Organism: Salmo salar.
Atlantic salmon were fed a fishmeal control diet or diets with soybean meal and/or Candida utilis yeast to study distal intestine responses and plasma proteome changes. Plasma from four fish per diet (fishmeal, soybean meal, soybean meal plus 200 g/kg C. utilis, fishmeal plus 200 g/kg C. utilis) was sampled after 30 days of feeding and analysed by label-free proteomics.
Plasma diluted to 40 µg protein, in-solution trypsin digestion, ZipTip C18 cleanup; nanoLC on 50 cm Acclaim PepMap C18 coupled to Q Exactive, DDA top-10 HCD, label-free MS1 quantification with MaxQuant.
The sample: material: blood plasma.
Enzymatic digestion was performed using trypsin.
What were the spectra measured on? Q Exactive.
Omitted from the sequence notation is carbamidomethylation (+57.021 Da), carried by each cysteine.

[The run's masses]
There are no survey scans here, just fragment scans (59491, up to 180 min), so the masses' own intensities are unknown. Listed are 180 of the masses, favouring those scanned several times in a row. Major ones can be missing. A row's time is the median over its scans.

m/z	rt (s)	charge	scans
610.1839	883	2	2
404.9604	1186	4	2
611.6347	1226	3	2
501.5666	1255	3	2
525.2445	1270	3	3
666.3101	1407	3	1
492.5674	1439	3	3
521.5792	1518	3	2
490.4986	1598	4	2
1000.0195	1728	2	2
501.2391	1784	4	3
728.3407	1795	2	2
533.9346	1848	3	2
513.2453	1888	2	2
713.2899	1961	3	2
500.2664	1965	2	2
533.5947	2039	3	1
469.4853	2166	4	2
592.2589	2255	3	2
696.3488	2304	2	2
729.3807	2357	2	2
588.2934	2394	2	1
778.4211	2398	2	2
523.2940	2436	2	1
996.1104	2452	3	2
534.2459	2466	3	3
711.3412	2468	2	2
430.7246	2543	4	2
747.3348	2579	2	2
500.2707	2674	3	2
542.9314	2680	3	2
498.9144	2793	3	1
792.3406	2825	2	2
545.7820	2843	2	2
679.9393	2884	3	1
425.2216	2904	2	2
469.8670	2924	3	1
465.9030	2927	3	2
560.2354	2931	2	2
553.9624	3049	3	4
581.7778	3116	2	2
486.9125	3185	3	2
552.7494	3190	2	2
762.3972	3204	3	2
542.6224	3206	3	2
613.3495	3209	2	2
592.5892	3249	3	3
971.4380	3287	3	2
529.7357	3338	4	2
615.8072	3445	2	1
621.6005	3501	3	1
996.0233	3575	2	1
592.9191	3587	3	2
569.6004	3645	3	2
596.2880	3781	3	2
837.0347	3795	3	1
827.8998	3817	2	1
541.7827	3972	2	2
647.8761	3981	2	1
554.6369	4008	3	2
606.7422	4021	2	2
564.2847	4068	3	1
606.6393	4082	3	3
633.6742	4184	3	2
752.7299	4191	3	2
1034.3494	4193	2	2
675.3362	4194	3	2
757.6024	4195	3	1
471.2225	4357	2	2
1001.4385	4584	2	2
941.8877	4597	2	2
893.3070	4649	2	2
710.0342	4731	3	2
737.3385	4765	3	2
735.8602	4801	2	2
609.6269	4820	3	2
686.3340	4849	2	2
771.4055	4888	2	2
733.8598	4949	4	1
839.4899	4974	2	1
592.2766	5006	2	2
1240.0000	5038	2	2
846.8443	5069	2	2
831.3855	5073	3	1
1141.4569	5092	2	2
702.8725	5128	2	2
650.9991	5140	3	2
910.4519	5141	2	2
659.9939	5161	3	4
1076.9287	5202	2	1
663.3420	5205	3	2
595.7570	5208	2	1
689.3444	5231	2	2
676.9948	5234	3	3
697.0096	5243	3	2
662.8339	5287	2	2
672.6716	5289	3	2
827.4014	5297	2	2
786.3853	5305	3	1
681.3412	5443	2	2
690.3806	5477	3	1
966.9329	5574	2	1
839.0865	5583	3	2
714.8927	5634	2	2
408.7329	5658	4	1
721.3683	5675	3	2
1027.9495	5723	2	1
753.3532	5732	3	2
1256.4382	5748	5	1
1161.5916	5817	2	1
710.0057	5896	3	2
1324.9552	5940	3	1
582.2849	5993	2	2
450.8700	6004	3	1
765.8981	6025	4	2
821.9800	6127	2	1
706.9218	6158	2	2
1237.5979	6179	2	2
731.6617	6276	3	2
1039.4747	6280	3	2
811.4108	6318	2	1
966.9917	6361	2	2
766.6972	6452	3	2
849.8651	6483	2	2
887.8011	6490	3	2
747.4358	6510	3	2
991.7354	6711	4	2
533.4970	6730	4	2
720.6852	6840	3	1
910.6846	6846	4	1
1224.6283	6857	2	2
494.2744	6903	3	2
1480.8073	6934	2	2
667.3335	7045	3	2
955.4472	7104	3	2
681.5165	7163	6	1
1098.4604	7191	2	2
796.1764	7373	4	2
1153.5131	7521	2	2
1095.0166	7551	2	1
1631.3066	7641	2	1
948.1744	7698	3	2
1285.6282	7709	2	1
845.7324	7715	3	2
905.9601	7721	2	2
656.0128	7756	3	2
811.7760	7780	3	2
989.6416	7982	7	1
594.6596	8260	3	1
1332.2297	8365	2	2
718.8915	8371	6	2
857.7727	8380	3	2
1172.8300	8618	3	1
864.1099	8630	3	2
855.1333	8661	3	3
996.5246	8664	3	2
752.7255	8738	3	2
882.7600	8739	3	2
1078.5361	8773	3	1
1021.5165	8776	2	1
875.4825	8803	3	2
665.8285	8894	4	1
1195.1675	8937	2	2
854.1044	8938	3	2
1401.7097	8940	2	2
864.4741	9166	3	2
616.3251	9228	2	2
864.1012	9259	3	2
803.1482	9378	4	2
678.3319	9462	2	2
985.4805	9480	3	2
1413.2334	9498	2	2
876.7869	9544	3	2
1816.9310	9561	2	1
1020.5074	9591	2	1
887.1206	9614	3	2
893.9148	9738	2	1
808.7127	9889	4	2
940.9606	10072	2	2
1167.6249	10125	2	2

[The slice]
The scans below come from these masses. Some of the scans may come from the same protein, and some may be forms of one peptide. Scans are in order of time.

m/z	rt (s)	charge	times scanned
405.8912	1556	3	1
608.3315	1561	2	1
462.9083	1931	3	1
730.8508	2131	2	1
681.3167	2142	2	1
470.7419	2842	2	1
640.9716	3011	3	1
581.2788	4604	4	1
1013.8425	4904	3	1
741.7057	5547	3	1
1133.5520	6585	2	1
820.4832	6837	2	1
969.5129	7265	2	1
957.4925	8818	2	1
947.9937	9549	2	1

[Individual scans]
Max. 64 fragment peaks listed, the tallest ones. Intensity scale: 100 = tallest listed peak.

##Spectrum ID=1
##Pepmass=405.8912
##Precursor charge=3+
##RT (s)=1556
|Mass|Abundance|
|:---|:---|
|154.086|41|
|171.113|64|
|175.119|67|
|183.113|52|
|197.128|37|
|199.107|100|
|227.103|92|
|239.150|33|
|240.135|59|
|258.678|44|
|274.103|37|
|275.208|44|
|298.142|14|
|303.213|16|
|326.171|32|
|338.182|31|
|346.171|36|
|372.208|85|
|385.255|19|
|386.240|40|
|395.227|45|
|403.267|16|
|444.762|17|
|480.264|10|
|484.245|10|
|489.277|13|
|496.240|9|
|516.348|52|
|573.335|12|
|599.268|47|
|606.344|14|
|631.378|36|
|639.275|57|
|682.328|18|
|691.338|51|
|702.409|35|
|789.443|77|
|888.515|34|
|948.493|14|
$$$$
Top hit: TPEVSADLQKK
P(correct): 0.99
Ions assigned: 275.208 y2, 403.267 y3, 516.348 y4, 258.678 y4++, 631.378 y5, 702.409 y6, 789.443 y7, 395.227 y7++, 888.515 y8, 444.762 y8++, 372.208 y10+++, 199.107 b2, 385.255 y3-H2O, 386.240 y3-NH3, 496.240 b5-H2O, 171.113 a2, 227.103 internal-PE, 274.103 internal-SAD, 326.171 internal-PEV, 599.268 internal-PEVSAD

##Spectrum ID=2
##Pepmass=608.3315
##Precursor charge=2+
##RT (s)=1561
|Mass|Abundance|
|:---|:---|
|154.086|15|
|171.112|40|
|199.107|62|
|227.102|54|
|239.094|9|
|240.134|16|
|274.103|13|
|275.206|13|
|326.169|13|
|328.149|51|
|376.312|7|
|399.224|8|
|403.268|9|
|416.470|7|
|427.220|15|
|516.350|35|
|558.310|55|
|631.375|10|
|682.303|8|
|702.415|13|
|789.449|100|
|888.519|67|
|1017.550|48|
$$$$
The same neutral mass as scan 1, at another charge and at about the same time. The peaks in common include that scan's b2, y2, y3, y4, y5, y6, y7 and y8.
Top hit: TPEVSADLQKK
P(correct): 0.99
Ions assigned: 275.206 y2, 403.268 y3, 516.350 y4, 631.375 y5, 702.415 y6, 789.449 y7, 888.519 y8, 1017.550 y9, 199.107 b2, 328.149 b3, 427.220 b4, 682.303 b7-H2O, 171.112 a2, 399.224 a4, 227.102 internal-PE, 274.103 internal-SAD, 326.169 internal-PEV

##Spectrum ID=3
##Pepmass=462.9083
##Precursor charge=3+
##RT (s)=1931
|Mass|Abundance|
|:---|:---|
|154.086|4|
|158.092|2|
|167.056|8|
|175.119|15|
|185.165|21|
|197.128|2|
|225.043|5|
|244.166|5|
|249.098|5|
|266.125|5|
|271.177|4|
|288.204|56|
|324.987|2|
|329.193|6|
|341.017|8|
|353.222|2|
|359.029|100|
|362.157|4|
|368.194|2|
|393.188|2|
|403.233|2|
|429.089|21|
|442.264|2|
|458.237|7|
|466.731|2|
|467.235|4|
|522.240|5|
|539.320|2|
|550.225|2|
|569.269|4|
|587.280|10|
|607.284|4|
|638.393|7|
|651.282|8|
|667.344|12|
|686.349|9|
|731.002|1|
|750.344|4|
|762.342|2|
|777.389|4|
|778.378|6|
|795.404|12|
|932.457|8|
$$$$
Top hit: LVNQHQTYDLR
P(correct): 0.99
Ions assigned: 175.119 y1, 288.204 y2, 403.233 y3, 667.344 y5, 795.404 y6, 932.457 y7, 466.731 y7++, 158.092 y1-NH3, 271.177 y2-NH3, 777.389 y6-H2O, 778.378 y6-NH3, 522.240 y8-NH3++, 185.165 a2

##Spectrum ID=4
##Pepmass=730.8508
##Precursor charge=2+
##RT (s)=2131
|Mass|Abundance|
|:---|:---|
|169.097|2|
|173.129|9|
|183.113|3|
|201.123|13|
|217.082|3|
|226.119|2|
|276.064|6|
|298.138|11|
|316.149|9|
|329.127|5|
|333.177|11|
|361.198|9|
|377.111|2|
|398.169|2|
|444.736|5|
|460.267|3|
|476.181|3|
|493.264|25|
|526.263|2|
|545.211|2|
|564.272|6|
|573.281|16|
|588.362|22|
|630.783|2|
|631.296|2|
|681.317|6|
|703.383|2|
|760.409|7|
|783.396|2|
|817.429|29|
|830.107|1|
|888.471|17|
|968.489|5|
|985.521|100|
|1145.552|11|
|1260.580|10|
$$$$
Top hit: VTDCPAGGDKVWR
P(correct): 0.99
Ions assigned: 361.198 y2, 460.267 y3, 588.362 y4, 703.383 y5, 760.409 y6, 817.429 y7, 888.471 y8, 444.736 y8++, 985.521 y9, 493.264 y9++, 1145.552 y10, 573.281 y10++, 1260.580 y11, 681.317 y12++, 201.123 b2, 316.149 b3, 476.181 b4, 968.489 y9-NH3, 564.272 y10-H2O++, 183.113 b2-H2O, 298.138 b3-H2O, 173.129 a2, 169.097 internal-PA, 217.082 internal-TD, 226.119 internal-PAG, 276.064 internal-DC, 329.127 internal-CPA, 377.111 internal-TDC, 398.169 internal-PAGGD, 526.263 internal-PAGGDK

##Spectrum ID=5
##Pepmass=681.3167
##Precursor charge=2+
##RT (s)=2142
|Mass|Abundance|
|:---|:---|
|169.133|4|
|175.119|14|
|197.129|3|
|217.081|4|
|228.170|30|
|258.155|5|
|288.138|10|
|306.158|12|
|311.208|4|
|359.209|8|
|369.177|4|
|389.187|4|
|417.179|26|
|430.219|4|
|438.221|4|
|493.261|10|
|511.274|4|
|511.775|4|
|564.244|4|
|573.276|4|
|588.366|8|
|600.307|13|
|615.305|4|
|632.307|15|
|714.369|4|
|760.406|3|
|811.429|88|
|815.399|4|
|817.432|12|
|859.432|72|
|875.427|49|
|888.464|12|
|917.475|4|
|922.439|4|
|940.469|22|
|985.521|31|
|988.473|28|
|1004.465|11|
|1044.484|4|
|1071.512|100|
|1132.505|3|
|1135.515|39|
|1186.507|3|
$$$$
Relative to scan 4, this peptide measures about 99.07 Da lighter. Recurring here: that scan's y6, y7, y8, y9, y9++ and y10++. Moved by the same mass: that scan's b3 to 217.081 (b2 here).
Top hit: TDCPAGGDKVWR
P(correct): 0.90
Ions assigned: 175.119 y1, 760.406 y6, 817.432 y7, 888.464 y8, 985.521 y9, 493.261 y9++, 573.276 y10++, 217.081 b2

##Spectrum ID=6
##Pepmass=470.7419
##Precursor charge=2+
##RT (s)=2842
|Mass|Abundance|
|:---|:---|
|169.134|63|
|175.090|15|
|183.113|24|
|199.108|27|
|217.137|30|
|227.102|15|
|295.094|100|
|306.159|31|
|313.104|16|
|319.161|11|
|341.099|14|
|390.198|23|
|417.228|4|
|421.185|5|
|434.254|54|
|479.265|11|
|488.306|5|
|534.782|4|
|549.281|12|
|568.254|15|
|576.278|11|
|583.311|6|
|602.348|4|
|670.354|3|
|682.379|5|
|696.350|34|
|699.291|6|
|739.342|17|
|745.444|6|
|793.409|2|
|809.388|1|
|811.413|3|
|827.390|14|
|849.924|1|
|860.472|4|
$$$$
Top hit: LMFDMRK
P(correct): 0.90
Ions assigned: 434.254 y3, 549.281 y4, 696.350 y5, 827.390 y6, 417.228 y3-NH3, 809.388 y6-H2O, 217.137 a2

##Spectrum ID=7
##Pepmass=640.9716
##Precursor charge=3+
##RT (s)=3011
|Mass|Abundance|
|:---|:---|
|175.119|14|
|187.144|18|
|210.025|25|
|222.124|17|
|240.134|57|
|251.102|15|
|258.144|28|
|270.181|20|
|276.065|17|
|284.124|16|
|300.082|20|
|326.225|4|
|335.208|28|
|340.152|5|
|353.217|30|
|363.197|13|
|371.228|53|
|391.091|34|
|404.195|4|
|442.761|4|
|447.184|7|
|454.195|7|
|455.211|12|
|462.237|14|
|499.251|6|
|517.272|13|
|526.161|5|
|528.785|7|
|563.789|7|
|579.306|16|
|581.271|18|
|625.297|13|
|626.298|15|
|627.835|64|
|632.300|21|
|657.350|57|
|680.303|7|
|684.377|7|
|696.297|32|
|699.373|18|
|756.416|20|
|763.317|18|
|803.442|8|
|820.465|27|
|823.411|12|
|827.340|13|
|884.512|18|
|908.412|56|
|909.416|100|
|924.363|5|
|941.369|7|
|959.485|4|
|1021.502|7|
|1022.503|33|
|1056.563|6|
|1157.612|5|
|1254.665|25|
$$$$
Top hit: DCDYLPTGN(deam)KVPRPCK
P(correct): 0.98
Ions assigned: 404.195 y3, 657.350 y5, 756.416 y6, 884.512 y7, 442.761 y7++, 1056.563 y9, 528.785 y9++, 1157.612 y10, 579.306 y10++, 1254.665 y11, 627.835 y11++, 684.377 y12++, 276.065 b2, 391.091 b3, 499.251 internal-PTGN(deam)K

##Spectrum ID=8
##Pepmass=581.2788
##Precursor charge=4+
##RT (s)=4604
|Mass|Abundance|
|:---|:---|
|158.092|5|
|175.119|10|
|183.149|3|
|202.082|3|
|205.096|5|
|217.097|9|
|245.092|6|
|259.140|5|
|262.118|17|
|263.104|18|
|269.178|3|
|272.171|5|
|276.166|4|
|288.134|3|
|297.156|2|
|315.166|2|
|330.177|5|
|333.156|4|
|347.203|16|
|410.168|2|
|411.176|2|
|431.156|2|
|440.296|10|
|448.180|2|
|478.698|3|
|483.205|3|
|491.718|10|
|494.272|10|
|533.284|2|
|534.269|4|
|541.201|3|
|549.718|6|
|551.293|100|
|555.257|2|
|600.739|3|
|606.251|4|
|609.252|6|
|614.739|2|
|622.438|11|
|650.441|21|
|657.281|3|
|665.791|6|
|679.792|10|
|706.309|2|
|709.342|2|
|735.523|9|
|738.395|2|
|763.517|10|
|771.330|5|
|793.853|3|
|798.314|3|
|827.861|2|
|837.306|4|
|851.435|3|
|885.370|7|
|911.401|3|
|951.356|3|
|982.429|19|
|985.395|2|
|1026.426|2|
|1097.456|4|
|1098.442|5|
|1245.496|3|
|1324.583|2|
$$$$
Top hit: FNADSDSSHHFILNSVGFATR
P(correct): 0.99
Ions assigned: 175.119 y1, 276.166 y2, 347.203 y3, 494.272 y4, 551.293 y5, 851.435 y8, 262.118 b2, 333.156 b3, 448.180 b4, 549.718 b10++, 1245.496 b11, 679.792 b12++, 158.092 y1-NH3, 259.140 y2-NH3, 330.177 y3-NH3, 533.284 y5-H2O, 534.269 y5-NH3, 245.092 b2-NH3, 431.156 b4-NH3, 541.201 b10-NH3++, 614.739 b11-NH3++, 827.861 b15-H2O++, 202.082 internal-NS, 205.096 internal-GF, 297.156 internal-LNS-H2O, 315.166 internal-LNS

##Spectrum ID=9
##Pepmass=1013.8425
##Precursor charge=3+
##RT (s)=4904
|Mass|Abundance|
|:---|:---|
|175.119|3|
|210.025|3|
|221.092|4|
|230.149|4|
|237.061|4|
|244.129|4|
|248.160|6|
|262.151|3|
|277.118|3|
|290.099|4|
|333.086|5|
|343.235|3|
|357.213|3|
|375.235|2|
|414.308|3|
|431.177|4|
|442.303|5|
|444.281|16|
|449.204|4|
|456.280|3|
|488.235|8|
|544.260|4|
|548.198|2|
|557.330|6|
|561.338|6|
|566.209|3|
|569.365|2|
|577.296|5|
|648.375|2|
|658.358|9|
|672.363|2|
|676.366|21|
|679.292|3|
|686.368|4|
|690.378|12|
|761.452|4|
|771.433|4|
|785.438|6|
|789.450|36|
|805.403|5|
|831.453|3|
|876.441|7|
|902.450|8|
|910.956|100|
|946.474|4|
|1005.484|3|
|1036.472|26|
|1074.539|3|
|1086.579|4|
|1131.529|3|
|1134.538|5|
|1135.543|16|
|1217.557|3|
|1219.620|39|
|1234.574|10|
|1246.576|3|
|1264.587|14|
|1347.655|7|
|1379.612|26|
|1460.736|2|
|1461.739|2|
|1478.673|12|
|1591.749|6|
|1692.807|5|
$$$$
Top hit: ITLEGPTKDMQM(ox)VQSQMEAIVTDLVSR picked at isotope +3
P(correct): 0.30
Alternatives: ITLEGPTKDM(ox)QMVQSQMEAIVTDLVSR picked at isotope +3 (prob. 0.15)
Positional isomers that this scan does not fully resolve.
Ions assigned (best match): 175.119 y1, 262.151 y2, 690.378 y6, 789.450 y7, 1460.736 b13, 902.450 b16++, 672.363 y6-H2O, 771.433 y7-H2O, 1461.739 b13 iso1

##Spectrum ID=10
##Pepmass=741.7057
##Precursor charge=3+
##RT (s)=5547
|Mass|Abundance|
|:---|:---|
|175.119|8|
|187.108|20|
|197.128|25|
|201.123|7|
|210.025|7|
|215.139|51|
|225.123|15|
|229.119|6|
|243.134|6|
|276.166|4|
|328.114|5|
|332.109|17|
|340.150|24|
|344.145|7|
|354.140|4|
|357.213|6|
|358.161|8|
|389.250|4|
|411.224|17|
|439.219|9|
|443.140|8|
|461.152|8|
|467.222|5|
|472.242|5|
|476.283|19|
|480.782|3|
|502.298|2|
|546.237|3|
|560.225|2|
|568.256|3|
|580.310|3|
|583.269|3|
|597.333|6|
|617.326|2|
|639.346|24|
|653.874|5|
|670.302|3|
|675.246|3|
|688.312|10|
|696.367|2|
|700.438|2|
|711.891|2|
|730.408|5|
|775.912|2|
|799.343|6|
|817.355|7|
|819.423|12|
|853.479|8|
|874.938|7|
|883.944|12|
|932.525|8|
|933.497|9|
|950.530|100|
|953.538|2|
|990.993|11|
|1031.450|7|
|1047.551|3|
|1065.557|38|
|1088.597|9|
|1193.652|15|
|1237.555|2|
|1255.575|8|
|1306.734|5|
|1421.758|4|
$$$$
Top hit: EIDVESEDLKDPLTYSITR
P(correct): 0.99
Ions assigned: 175.119 y1, 276.166 y2, 389.250 y3, 476.283 y4, 639.346 y5, 853.479 y7, 950.530 y8, 1065.557 y9, 1193.652 y10, 597.333 y10++, 1306.734 y11, 653.874 y11++, 1421.758 y12, 775.912 y13++, 819.423 y14++, 883.944 y15++, 990.993 y17++, 243.134 b2, 358.161 b3, 932.525 y8-H2O, 874.938 y15-H2O++, 225.123 b2-H2O, 340.150 b3-H2O, 439.219 b4-H2O, 568.256 b5-H2O, 1255.575 b11-H2O, 215.139 a2, 201.123 internal-SI, 229.119 internal-ID, 332.109 internal-SED, 344.145 internal-DVE, 357.213 internal-DLK, 461.152 internal-ESED, 472.242 internal-DLKD

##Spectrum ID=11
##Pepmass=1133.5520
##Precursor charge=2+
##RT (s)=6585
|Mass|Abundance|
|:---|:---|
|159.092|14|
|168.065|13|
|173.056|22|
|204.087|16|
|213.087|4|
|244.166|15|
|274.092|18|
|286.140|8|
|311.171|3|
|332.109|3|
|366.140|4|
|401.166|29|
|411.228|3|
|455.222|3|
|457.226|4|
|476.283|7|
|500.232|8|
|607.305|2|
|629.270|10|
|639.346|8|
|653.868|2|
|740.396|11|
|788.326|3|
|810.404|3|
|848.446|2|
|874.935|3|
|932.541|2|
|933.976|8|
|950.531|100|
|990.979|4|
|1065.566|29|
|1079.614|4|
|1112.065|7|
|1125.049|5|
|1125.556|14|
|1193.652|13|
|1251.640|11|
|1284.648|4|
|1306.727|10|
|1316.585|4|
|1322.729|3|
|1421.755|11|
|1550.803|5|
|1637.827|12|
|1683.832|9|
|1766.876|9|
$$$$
Compared with scan 10, the neutral mass is about 42.99 Da heavier. Shared peaks include that scan's y5, y8, y9, y10, y11, y11++, y12 and y17++.
Top hit: (carb)-EIDVESEDLKDPLTYSITR
P(correct): 0.90
Ions assigned: 476.283 y4, 639.346 y5, 740.396 y6, 950.531 y8, 1065.566 y9, 1193.652 y10, 1306.727 y11, 653.868 y11++, 1421.755 y12, 1550.803 y13, 1637.827 y14, 1766.876 y15, 990.979 y17++, 173.056 b1, 286.140 b2, 401.166 b3, 500.232 b4, 629.270 b5, 1316.585 b11, 810.404 y14-H2O++, 874.935 y15-H2O++, 1125.049 precursor-NH3++, 213.087 internal-DP, 332.109 internal-SED, 457.226 internal-IDVE

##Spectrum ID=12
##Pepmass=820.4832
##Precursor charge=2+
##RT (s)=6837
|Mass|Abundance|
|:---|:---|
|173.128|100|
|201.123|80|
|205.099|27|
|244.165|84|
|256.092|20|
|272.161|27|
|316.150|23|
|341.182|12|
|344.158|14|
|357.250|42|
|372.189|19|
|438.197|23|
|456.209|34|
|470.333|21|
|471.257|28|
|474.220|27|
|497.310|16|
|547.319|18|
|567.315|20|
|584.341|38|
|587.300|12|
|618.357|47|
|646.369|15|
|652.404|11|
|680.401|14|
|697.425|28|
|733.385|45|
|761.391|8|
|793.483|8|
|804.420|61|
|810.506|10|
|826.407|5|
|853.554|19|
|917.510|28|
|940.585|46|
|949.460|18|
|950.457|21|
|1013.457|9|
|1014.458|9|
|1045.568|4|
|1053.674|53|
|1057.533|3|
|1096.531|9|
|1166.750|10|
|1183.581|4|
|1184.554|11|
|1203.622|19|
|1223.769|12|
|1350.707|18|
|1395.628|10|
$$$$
Top hit: SLDTGILSGNIVILPK
P(correct): 0.99
Ions assigned: 244.165 y2, 357.250 y3, 470.333 y4, 853.554 y8, 940.585 y9, 1053.674 y10, 1166.750 y11, 1223.769 y12, 201.123 b2, 316.150 b3, 474.220 b5, 587.300 b6, 456.209 b5-H2O, 173.128 a2, 272.161 internal-TGI, 372.189 internal-LSGN

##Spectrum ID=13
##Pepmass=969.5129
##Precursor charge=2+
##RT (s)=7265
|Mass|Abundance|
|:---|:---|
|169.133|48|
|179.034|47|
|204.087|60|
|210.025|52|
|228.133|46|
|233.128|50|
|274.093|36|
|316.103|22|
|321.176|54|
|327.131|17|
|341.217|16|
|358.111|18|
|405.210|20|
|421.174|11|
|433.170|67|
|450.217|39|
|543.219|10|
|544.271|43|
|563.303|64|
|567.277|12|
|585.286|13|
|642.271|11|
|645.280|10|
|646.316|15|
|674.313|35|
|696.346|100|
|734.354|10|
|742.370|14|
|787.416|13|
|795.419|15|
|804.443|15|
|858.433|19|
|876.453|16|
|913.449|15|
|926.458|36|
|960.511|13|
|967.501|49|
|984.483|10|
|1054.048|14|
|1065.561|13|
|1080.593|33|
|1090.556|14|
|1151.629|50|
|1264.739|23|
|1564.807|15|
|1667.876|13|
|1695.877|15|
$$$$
Top hit: LPYGN(deam)QLALYQILESSK
P(correct): 0.70
Alternatives: LPYGNQ(deam)LALYQILESSK (prob. 0.30)
Positional isomers that this scan does not fully resolve.
Ions assigned (best match): 321.176 y3, 450.217 y4, 563.303 y5, 804.443 y7, 967.501 y8, 1080.593 y9, 1151.629 y10, 1564.807 y14, 674.313 b6, 858.433 b8, 787.416 y7-NH3, 646.316 a6, 960.511 precursor-H2O++, 405.210 internal-LYQ, 433.170 internal-PYGN(deam)

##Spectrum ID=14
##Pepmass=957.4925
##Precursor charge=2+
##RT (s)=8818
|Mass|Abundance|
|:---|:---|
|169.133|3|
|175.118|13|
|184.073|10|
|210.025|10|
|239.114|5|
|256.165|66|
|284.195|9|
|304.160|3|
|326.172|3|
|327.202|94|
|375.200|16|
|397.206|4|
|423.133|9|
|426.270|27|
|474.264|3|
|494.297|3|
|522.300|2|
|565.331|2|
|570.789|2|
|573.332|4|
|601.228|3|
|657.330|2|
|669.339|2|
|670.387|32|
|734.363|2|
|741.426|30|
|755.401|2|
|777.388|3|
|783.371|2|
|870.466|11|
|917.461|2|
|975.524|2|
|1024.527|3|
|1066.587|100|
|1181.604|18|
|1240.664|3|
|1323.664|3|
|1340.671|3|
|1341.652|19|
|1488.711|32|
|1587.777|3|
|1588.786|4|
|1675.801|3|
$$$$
Top hit: (carb)-VLAVFCDPVEAPVVAER
P(correct): 0.85
Ions assigned: 175.118 y1, 304.160 y2, 375.200 y3, 474.264 y4, 670.387 y6, 741.426 y7, 870.466 y8, 1066.587 y10, 1181.604 y11, 1488.711 y13, 1587.777 y14, 256.165 b2, 327.202 b3, 426.270 b4, 573.332 b5, 1341.652 b12, 284.195 internal-LAV, 326.172 internal-PVE, 397.206 internal-PVEA, 423.133 internal-FCD, 1588.786 y14 iso1

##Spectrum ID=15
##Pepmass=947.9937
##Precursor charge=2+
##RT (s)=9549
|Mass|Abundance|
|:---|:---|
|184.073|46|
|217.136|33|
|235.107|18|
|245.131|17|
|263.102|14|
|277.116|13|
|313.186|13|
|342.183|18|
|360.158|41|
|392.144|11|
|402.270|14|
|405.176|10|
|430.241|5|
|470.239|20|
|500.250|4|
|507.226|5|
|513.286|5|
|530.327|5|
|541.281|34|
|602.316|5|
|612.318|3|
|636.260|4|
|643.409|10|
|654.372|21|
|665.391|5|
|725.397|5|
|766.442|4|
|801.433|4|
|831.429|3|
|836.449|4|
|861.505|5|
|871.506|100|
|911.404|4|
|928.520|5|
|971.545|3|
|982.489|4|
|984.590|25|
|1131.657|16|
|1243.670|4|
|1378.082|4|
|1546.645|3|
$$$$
Top hit: MLDFEQFLPMLQAIAK
P(correct): 0.99
Ions assigned: 402.270 y4, 530.327 y5, 643.409 y6, 871.506 y8, 984.590 y9, 1131.657 y10, 245.131 b2, 360.158 b3, 507.226 b4, 911.404 b7, 217.136 a2, 235.107 internal-DF-CO, 263.102 internal-DF, 277.116 internal-FE, 313.186 internal-LQA, 342.183 internal-LPM, 392.144 internal-DFE, 405.176 internal-FEQ, 470.239 internal-PMLQ, 541.281 internal-PMLQA

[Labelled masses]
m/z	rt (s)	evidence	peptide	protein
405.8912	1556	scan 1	TPEVSADLQKK	Lipocalin (A0A1S3QB59)
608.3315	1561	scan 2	TPEVSADLQKK	Lipocalin (A0A1S3QB59)
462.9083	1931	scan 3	LVNQHQTYDLR	Cation-independent mannose-6-phosphate receptor isoform X1 (A0A1S3M9P5)
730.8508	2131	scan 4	VTDCPAGGDKVWR	LOC106584303
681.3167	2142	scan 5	TDCPAGGDKVWR	LOC106584303
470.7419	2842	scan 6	LMFDMRK	LOC106584303
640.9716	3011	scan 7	DCDYLPTGN(deam)KVPRPCK	LOC106584303
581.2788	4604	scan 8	FNADSDSSHHFILNSVGFATR	LOC106584303
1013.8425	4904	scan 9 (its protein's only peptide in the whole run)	ITLEGPTKDMQM(ox)VQSQMEAIVTDLVSR picked at isotope +3 (only a guess)	hdlbpa, if the peptide is right (rests on one peptide)
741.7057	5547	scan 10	EIDVESEDLKDPLTYSITR	LOC106584303
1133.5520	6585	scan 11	(carb)-EIDVESEDLKDPLTYSITR	LOC106584303
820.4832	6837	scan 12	SLDTGILSGNIVILPK	Lipocalin (A0A1S3QB59)
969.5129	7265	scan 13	LPYGN(deam)QLALYQILESSK (site uncertain)	LOC106584303
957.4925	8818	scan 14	(carb)-VLAVFCDPVEAPVVAER	LOC106584303
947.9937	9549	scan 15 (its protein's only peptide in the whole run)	MLDFEQFLPMLQAIAK	Myosin light polypeptide 6 isoform X1 (A0A1S3LK21) (rests on one peptide)

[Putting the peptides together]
- Scans 1, 2 and 12: 2 peptides of Lipocalin (LOC106590529, A0A1S3QB59). These scans cover residues 144-154 and 159-174 of its 181 residues.
- Scans 4, 5, 6, 7, 8, 10, 11, 13 and 14: 8 peptides of Kininogen (LOC106584303, A0A1S3PBB7). These scans cover residues 55-71, 88-116, 128-144, 153-192 and 202-208 of its 375 residues.